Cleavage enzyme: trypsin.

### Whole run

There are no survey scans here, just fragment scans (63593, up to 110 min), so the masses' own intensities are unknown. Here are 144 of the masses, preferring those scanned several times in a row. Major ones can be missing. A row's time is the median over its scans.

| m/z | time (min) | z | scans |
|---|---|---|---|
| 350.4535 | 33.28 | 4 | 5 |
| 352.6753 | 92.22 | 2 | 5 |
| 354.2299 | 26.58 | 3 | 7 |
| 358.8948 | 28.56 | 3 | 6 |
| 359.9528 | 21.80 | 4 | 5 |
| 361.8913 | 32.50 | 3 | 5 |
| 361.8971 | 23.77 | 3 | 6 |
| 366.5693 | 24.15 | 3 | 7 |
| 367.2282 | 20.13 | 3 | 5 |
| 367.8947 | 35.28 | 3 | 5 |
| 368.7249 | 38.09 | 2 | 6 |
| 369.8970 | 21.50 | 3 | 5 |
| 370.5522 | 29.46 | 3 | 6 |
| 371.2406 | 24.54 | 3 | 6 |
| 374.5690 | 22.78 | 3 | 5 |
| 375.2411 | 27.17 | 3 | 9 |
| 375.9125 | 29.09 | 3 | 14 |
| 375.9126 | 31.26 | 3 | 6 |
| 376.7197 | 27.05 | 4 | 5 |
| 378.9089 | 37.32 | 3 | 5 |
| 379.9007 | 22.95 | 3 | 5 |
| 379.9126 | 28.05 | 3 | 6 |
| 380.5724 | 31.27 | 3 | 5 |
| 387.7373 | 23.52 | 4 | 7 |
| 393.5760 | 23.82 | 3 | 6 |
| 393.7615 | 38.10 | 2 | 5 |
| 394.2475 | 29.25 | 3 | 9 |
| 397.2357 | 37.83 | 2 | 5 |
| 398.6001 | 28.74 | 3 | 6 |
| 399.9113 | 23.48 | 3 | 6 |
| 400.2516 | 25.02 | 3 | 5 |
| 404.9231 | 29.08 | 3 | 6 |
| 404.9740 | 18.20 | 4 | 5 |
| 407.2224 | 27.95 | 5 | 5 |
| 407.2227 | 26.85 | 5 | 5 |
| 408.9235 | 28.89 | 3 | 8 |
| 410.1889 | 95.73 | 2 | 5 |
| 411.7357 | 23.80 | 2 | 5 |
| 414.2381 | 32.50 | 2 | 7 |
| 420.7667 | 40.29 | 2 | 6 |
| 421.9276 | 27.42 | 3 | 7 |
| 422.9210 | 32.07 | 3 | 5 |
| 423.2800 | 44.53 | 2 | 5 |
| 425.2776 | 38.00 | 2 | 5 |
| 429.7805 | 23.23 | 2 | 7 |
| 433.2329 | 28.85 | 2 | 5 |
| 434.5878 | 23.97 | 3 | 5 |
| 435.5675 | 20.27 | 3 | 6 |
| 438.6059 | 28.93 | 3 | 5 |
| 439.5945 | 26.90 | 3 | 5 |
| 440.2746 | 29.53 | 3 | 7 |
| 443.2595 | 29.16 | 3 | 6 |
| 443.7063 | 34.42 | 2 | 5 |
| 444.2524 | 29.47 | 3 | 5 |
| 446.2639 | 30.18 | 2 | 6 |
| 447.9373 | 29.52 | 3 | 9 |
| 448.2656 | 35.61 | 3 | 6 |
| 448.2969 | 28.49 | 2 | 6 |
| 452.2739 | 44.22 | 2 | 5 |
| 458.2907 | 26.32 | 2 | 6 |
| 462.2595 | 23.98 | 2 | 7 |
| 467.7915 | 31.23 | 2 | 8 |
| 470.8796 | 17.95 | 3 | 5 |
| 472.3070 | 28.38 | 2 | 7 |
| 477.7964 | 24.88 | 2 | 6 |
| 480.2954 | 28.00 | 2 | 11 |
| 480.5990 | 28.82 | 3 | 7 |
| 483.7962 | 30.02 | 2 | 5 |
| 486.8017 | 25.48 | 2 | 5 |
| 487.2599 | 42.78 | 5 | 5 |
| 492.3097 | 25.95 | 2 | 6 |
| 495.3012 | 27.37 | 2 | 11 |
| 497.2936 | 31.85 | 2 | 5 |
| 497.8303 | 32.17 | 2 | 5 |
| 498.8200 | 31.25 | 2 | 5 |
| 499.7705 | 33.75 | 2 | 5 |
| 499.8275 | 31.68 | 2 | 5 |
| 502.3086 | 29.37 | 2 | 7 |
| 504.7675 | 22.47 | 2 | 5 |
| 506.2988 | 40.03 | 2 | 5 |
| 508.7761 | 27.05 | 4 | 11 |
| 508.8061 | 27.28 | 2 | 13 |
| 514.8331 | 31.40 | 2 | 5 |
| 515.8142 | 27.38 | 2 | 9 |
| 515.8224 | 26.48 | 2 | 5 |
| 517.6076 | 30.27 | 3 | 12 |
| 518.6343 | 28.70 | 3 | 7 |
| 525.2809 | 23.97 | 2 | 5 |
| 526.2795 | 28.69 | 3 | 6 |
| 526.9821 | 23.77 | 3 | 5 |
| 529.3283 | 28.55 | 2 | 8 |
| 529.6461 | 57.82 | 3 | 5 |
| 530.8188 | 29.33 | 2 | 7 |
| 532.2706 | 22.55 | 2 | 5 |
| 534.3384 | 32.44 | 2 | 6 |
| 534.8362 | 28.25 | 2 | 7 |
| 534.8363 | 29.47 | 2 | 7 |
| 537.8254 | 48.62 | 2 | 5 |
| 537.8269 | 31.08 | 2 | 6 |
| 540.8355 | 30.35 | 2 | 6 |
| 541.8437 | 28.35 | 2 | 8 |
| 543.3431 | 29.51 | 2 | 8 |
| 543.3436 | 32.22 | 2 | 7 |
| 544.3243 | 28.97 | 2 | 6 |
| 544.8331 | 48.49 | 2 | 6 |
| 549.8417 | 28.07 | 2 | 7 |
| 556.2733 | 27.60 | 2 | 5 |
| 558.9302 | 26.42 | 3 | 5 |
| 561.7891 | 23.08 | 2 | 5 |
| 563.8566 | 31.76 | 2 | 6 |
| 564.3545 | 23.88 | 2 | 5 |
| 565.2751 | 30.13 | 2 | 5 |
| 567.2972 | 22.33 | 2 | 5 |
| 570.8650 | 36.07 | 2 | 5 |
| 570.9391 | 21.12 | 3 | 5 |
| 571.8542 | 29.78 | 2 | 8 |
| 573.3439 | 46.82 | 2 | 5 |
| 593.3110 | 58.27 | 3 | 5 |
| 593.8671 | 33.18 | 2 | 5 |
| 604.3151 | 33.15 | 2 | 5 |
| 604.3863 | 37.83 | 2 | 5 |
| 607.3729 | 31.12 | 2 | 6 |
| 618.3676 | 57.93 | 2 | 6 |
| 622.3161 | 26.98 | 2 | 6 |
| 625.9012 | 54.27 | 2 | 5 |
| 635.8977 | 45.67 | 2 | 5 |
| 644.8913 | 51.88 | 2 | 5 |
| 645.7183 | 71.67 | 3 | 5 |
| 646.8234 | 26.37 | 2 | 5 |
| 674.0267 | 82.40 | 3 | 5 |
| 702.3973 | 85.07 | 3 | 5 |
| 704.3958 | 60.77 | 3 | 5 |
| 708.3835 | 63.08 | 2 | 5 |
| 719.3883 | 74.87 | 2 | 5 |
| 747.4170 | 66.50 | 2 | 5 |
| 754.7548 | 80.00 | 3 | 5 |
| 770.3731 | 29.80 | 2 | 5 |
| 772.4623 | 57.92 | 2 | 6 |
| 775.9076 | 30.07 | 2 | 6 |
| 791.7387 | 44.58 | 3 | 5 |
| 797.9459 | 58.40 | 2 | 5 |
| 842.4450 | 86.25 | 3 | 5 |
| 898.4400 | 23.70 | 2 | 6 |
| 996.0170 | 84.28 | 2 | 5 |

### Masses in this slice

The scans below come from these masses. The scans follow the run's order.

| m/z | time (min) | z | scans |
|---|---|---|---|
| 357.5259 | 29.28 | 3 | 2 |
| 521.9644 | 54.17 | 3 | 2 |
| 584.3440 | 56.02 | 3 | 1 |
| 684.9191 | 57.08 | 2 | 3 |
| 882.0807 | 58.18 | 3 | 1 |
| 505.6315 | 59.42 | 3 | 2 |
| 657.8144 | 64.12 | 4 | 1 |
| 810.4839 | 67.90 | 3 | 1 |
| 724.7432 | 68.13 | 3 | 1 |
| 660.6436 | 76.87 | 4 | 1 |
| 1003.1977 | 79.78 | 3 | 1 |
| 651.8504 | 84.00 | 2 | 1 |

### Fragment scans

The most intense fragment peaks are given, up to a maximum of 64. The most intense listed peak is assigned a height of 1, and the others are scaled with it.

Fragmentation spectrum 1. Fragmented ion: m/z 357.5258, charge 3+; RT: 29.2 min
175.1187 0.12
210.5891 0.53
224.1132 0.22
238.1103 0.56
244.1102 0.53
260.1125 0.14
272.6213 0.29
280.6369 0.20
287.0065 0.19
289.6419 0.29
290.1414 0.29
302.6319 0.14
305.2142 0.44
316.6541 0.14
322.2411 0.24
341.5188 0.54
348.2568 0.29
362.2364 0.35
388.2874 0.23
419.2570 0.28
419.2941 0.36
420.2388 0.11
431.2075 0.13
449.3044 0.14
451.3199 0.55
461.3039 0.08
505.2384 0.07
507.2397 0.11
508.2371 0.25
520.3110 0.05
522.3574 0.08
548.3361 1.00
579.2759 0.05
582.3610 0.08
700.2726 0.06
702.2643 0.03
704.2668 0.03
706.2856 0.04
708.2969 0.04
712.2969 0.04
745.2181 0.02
Potential peptides: unidentified

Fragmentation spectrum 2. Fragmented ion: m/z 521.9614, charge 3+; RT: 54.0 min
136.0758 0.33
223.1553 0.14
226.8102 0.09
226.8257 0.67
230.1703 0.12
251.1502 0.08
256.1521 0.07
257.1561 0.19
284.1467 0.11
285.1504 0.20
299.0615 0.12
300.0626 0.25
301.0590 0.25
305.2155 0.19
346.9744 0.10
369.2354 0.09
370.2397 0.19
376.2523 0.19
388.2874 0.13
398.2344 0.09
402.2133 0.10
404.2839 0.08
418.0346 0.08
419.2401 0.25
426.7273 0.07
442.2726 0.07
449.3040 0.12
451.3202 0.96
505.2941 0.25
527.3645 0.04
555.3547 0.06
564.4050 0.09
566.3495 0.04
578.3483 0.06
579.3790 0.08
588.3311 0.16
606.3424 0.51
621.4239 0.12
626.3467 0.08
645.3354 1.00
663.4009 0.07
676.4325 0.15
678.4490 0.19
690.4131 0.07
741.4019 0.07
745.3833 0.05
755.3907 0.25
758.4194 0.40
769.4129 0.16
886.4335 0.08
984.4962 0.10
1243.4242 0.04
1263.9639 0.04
Potential peptides:
1. (tmtpro)-ASYEMVQK(tmtpro): secure, 99%
Peaks accounted for: 451.3202 [y1+], 136.0758 [imm. Y], 755.3907 [b4+], 305.2155 [cleaved tag], 376.2523 [b1+], 678.4490 [y3+], 626.3467 [b3+], 886.4335 [b5+], 579.3790 [y2+]

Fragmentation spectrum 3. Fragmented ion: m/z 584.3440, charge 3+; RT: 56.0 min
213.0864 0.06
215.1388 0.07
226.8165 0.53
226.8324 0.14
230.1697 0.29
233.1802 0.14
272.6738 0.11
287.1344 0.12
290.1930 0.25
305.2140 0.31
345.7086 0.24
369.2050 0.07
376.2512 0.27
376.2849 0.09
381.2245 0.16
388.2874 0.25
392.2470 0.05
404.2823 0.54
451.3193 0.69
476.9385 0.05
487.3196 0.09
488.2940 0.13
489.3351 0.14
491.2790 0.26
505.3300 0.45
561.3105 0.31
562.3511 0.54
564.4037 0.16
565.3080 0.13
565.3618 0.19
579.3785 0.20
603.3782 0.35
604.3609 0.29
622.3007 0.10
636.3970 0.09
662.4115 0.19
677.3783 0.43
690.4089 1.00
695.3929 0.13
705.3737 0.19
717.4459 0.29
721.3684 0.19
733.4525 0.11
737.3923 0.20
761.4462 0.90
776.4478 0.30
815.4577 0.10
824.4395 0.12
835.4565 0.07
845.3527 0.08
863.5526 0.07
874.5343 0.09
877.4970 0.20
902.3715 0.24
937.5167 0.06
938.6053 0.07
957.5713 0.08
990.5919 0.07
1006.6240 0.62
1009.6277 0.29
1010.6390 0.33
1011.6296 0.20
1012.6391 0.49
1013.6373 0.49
Potential peptides:
1. (tmtpro)-VTGQALTVN(-nh3)EK(tmtpro): favoured, 75%
2. none of these: outside chance, 25%
Peaks accounted for: 690.4089 [b4+], 761.4462 [b5+], 451.3193 [y1+], 404.2823 [b1+], 562.3511 [b3+], 505.3300 [b2+], 677.3783 [y3+], 305.2140 [cleaved tag], 776.4478 [y4+], 877.4970 [y5+], 662.4115 [a4+], 287.1344 [TGQ internal], 733.4525 [a5+], 487.3196 [b2-H2O+], 874.5343 [b6+], 376.2849 [a1+], 957.5713 [b7-H2O+]

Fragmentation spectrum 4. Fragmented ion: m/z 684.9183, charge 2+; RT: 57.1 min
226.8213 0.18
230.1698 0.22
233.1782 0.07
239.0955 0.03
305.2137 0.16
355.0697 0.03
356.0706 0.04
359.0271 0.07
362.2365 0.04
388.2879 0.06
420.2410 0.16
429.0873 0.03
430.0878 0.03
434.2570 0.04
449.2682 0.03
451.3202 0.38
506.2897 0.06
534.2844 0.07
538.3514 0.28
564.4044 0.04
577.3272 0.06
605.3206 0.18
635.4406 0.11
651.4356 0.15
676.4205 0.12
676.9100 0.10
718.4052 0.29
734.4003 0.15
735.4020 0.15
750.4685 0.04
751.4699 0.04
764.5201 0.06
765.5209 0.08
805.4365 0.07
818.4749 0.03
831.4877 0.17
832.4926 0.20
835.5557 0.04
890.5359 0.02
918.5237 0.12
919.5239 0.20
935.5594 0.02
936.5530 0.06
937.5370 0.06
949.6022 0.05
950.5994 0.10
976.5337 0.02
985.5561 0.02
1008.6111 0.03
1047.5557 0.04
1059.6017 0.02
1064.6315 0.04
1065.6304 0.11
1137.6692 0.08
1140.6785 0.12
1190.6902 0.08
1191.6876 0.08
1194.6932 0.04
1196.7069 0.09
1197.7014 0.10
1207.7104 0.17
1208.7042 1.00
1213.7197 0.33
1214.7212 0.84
Potential peptides:
1. (tmtpro)-DNALLSK(tmtpro): secure, 99%
Peaks accounted for: 451.3202 [y1+], 718.4052 [b4+], 538.3514 [y2+], 605.3206 [b3+], 831.4877 [b5+], 420.2410 [b1+], 305.2137 [cleaved tag], 651.4356 [y3+], 918.5237 [b6+], 534.2844 [b2+], 577.3272 [a3+], 506.2897 [a2+], 764.5201 [y4+], 949.6022 [y6+], 835.5557 [y5+]
Further peaks fit a co-eluting peptide: (tmtpro)-GSGIDALK(tmtpro), 2+, precursor 684.92. Ions: 449.2682 [b2+], 564.4044 [y2+], 635.4406 [y3+], 734.4003 [b5+], 750.4685 [y4+], 805.4365 [b6+]

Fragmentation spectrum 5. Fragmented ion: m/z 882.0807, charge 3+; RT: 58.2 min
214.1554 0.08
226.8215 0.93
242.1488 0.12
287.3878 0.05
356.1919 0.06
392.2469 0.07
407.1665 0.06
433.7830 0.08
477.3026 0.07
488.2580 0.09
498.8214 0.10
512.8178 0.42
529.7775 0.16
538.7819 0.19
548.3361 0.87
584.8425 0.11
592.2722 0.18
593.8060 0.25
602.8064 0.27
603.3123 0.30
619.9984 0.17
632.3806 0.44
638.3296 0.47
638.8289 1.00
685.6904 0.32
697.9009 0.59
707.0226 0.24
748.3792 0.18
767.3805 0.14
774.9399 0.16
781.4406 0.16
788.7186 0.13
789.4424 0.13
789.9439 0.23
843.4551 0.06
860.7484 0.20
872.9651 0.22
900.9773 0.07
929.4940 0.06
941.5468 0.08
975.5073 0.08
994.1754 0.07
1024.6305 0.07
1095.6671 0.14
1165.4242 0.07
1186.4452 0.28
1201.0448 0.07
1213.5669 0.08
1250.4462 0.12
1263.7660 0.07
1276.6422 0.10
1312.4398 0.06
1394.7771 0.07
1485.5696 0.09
Potential peptides:
1. (tmtpro)-K(tmtpro)ESAAPAMPGHDGMGGMGGM(ox)M: outside chance, 35%
2. (tmtpro)-K(tmtpro)ESAAPAMPGHDGMGGM(ox)GGMM: outside chance, 35%
3. (tmtpro)-K(tmtpro)ESAAPAMPGHDGM(ox)GGMGGMM: outside chance, 25%
4. (tmtpro)-K(tmtpro)ESAAPAMPGHDGMGGMGGMM(ox): outside chance, 5%
Peaks accounted for (first sequence): 548.3361 [b5++], 697.9009 [b8++], 632.3806 [b7++], 512.8178 [b4++], 1186.4452 [y13-CH4SO+], 860.7484 [prec-CH4SO+++], 774.9399 [b10++], 1095.6671 [b5+], 1250.4462 [y13+], 1485.5696 [y16-CH4SO+], 433.7830 [b2++], 1263.7660 [b7+], 900.9773 [b12++], 477.3026 [b3++], 1024.6305 [b4+], 929.4940 [b13++], 407.1665 [PGHD internal]

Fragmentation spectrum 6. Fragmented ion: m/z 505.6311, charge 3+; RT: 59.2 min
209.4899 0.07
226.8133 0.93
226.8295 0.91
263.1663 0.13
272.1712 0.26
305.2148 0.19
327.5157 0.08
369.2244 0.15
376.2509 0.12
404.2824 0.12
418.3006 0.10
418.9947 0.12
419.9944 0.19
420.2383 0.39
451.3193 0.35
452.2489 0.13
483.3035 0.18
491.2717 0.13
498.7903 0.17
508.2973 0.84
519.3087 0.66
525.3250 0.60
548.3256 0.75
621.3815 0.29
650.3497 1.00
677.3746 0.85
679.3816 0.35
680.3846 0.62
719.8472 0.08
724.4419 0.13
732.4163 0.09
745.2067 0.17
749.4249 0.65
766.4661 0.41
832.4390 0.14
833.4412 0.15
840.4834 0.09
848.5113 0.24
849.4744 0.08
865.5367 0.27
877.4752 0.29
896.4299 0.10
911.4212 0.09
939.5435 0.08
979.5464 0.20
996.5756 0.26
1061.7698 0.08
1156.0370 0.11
Potential peptides:
1. (tmtpro)-DVMVQIPRPR: secure, 99%
Peaks accounted for: 650.3497 [b3+], 508.2973 [y4-NH3+], 548.3256 [y9++], 519.3087 [b2+], 749.4249 [b4+], 525.3250 [y4+], 766.4661 [y6+], 420.2383 [b1+], 877.4752 [b5+], 621.3815 [y5-NH3+], 865.5367 [y7+], 996.5756 [y8+], 272.1712 [y2+], 848.5113 [y7-NH3+], 979.5464 [y8-NH3+], 305.2148 [cleaved tag], 498.7903 [y8++], 263.1663 [y4++]

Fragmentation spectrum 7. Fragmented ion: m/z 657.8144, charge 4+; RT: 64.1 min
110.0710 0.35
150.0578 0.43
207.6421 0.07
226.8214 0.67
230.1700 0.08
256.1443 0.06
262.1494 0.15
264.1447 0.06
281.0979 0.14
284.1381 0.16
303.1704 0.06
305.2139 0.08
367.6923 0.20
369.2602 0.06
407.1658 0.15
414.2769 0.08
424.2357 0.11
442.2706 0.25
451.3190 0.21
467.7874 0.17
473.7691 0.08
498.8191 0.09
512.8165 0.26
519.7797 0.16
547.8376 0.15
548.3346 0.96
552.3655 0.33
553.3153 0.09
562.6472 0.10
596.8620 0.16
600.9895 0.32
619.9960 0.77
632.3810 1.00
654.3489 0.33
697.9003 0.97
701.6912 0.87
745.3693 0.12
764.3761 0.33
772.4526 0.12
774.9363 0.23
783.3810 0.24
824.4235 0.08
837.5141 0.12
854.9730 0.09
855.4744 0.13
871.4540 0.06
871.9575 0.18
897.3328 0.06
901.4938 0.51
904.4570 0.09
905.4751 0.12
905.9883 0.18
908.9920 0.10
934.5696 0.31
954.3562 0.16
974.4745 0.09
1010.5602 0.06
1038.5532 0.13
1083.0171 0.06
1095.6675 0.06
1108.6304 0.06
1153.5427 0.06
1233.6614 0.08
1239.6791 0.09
Potential peptides:
1. (tmtpro)-K(tmtpro)ESAAPAMPGHDGMGGMGGMM: secure, 99%
Peaks accounted for: 632.3810 [b7++], 697.9003 [b8++], 548.3346 [b5++], 701.6912 [b16+++], 619.9960 [b13+++], 150.0578 [y1+], 110.0710 [imm. H], 764.3761 [b18+++], 600.9895 [b12+++], 512.8165 [b4++], 783.3810 [b19+++], 774.9363 [b10++], 596.8620 [b6++], 407.1658 [PGHD internal], 281.0979 [y2+], 745.3693 [b17+++], 562.6472 [b11+++], 305.2139 [cleaved tag], 1095.6675 [b5+], 369.2602 [b1++]

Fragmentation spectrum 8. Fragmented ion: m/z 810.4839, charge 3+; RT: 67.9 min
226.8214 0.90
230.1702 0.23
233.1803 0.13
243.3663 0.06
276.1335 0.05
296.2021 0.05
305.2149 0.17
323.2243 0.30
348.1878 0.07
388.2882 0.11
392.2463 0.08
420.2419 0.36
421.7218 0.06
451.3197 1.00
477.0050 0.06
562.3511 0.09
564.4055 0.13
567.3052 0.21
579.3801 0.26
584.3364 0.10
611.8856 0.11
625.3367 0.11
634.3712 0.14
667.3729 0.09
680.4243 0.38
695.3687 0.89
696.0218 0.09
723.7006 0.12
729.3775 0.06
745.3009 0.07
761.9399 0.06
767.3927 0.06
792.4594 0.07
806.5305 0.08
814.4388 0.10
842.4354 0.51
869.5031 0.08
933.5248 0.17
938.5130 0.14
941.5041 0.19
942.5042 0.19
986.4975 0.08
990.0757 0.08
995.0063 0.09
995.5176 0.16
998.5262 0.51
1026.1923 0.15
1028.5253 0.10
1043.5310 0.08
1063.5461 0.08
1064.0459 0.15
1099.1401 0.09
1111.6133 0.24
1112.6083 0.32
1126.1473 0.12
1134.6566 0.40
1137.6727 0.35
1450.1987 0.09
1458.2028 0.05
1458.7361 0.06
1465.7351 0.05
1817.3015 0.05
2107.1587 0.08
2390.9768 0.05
Potential peptides:
1. (tmtpro)-SLEVGK(tmtpro)NGETLELK(tmtpro): secure, 99%
Peaks accounted for: 451.3197 [y1+], 305.2149 [cleaved tag], 933.5248 [b12++], 634.3712 [b3+], 564.4055 [y2+], 611.8856 [b6++], 990.0757 [b13++], 806.5305 [y4+], 392.2463 [b1+], 761.9399 [b9++]

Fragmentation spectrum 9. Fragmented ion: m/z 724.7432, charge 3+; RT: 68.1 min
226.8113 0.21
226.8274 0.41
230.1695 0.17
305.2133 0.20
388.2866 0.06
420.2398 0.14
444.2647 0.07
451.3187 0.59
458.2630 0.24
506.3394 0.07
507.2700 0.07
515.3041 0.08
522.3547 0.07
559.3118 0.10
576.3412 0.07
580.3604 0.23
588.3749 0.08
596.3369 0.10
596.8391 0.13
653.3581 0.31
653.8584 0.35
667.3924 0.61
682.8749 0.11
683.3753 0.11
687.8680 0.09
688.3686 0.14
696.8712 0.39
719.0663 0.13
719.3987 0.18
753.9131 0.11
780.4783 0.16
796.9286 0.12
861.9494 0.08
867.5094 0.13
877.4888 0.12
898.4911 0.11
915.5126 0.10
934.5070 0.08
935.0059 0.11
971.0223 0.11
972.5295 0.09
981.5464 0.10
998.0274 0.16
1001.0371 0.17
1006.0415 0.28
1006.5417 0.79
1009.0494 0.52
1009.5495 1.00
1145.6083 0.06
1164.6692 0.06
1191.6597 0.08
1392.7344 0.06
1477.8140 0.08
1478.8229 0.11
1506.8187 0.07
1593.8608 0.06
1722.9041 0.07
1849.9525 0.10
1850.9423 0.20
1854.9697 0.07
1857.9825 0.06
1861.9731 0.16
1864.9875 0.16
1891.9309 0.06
Potential peptides:
1. (tmtpro)-DRPLEIYNSLSEK(tmtpro): secure, 99%
Peaks accounted for: 667.3924 [y3+], 451.3187 [y1+], 696.8712 [b9++], 653.8584 [b8++ 13C], 653.3581 [b8++], 458.2630 [b5++], 580.3604 [y2+], 305.2133 [cleaved tag], 719.3987 [prec-NH3+++ 13C], 780.4783 [y4+], 688.3686 [b9-NH3++], 420.2398 [b1+], 596.8391 [b7++ 13C], 867.5094 [y5+], 719.0663 [prec-NH3+++], 796.9286 [b11++], 898.4911 [b5-NH3+], 559.3118 [b2-NH3+], 981.5464 [y6+], 596.3369 [b7++], 915.5126 [b5+], 687.8680 [b9-H2O++], 1191.6597 [b7+], 576.3412 [b2+], 1392.7344 [b9+]

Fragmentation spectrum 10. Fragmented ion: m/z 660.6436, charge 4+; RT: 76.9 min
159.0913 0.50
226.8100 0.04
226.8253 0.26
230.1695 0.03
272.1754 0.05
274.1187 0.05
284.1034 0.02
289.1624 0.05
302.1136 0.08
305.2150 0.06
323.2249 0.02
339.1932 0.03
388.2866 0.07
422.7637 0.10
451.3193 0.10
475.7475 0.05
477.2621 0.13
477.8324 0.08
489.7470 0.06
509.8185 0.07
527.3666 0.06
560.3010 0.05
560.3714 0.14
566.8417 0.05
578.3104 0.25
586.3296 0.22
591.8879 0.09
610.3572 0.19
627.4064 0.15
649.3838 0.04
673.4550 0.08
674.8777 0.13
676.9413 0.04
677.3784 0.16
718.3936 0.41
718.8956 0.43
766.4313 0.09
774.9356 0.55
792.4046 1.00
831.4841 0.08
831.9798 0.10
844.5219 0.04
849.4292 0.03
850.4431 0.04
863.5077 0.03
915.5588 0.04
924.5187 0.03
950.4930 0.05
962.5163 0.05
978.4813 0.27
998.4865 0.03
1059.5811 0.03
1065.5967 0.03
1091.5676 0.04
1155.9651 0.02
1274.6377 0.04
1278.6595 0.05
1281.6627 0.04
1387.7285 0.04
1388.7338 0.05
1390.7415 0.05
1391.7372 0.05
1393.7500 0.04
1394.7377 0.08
Potential peptides:
1. (tmtpro)-VGVINGAEQDVAEVAK(tmtpro)K(tmtpro): probable, 90%
Peaks accounted for: 627.4064 [y6++], 560.3714 [b3+], 451.3193 [y1+], 591.8879 [y5++], 477.8324 [y3++], 673.4550 [b4+], 527.3666 [y4++], 305.2150 [cleaved tag], 915.5588 [b7+], 844.5219 [b6+], 676.9413 [y7++]
Further peaks fit a co-eluting peptide: (tmtpro)-GDTVDWILSESNK(tmtpro)PTVNR, 4+, precursor 660.61. Ions: 289.1624 [y2+], 477.2621 [b2+], 578.3104 [b3+], 586.3296 [y5+], 677.3784 [b4+], 792.4046 [b5+], 978.4813 [b6+], 1091.5676 [b7+]

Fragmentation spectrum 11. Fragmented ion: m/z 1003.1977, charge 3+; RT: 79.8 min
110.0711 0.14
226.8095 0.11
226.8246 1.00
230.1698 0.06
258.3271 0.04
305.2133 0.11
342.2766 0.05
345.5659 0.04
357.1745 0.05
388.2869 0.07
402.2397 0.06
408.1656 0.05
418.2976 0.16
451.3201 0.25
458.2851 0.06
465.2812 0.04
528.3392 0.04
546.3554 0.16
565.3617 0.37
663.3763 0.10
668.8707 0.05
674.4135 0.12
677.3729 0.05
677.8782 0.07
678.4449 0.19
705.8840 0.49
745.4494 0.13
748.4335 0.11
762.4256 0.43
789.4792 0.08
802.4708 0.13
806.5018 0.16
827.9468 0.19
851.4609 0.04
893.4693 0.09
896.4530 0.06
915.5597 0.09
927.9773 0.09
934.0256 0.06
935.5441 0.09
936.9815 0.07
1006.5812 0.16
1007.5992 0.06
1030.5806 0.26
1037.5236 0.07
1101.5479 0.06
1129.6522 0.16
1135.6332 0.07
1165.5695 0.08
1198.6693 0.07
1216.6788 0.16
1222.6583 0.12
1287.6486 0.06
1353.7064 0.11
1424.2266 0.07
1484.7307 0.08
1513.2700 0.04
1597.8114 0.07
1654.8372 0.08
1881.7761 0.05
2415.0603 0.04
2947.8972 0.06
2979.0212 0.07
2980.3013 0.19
Potential peptides:
1. (tmtpro)-LQQAGIDVSHGLMMSEAEQLNK(tmtpro): secure, 99%
Peaks accounted for: 705.8840 [b11++], 762.4256 [b12++], 565.3617 [y2+], 1030.5806 [b7+], 451.3201 [y1+], 678.4449 [y3+], 827.9468 [b13++], 1129.6522 [b8+], 418.2976 [b1+], 1006.5812 [y6+], 1216.6788 [b9+], 546.3554 [b2+], 806.5018 [y4+], 110.0711 [imm. H], 802.4708 [b5+], 745.4494 [b4+], 674.4135 [b3+], 1222.6583 [y8+], 1353.7064 [y9+], 305.2133 [cleaved tag], 893.4693 [b14++], 915.5597 [b6+], 935.5441 [y5+], 927.9773 [b15-H2O++], 1165.5695 [b19++], 789.4792 [y4-NH3+], 1654.8372 [y12+], 1484.7307 [y10+], 936.9815 [b15++], 1597.8114 [y11+], 1198.6693 [b9-H2O+], 1135.6332 [y7+], 677.8782 [b10++ 13C], 1101.5479 [b18++], 896.4530 [y13++], 677.3729 [b10++], 357.1745 [AGID internal], 528.3392 [b2-H2O+]

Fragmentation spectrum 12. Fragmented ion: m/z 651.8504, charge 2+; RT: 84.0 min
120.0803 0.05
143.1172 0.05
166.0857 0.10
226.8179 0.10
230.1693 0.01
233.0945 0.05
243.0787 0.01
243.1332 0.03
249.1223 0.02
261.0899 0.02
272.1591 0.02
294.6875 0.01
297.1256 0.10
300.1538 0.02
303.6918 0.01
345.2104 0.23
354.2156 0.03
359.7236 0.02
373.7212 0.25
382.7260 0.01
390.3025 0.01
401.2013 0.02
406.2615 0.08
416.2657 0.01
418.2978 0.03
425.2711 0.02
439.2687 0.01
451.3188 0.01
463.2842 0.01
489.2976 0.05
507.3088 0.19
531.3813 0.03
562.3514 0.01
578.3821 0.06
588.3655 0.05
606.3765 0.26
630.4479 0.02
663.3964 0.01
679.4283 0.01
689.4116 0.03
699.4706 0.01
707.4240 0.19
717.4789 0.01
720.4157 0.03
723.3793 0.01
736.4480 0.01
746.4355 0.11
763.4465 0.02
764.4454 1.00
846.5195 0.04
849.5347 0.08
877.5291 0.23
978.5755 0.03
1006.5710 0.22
Potential peptides:
1. (tmtpro)-TTVTGIEMF: secure, 99%
Peaks accounted for: 764.4454 [b5+], 606.3765 [b3+], 877.5291 [b6+], 1006.5710 [b7+], 507.3088 [b2+], 707.4240 [b4+], 746.4355 [b5-H2O+], 166.0857 [y1+], 297.1256 [y2+], 406.2615 [b1+], 849.5347 [a6+], 578.3821 [a3+], 120.0803 [imm. F], 233.0945 [EM-CO internal], 588.3655 [b3-H2O+], 489.2976 [b2-H2O+], 978.5755 [a7+], 243.1332 [IE internal], 689.4116 [b4-H2O+], 261.0899 [EM internal], 272.1591 [TGI internal], 300.1538 [GIE internal], 401.2013 [TGIE internal], 243.0787 [EM-H2O internal], 679.4283 [a4+], 736.4480 [a5+]

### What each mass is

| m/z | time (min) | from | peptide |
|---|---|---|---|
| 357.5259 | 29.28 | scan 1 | no label |
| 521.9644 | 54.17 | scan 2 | (tmtpro)-ASYEMVQK(tmtpro) |
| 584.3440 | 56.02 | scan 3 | (tmtpro)-VTGQALTVN(-nh3)EK(tmtpro) (uncertain) |
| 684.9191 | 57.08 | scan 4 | (tmtpro)-DNALLSK(tmtpro) |
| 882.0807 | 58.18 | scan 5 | (tmtpro)-K(tmtpro)ESAAPAMPGHDGMGGMGGM(ox)M (site uncertain) |
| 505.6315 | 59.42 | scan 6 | (tmtpro)-DVMVQIPRPR |
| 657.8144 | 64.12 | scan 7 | (tmtpro)-K(tmtpro)ESAAPAMPGHDGMGGMGGMM |
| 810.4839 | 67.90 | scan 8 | (tmtpro)-SLEVGK(tmtpro)NGETLELK(tmtpro) |
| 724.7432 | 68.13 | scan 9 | (tmtpro)-DRPLEIYNSLSEK(tmtpro) |
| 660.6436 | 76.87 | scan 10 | (tmtpro)-VGVINGAEQDVAEVAK(tmtpro)K(tmtpro) |
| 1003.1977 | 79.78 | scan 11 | (tmtpro)-LQQAGIDVSHGLMMSEAEQLNK(tmtpro) |
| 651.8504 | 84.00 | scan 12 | (tmtpro)-TTVTGIEMF |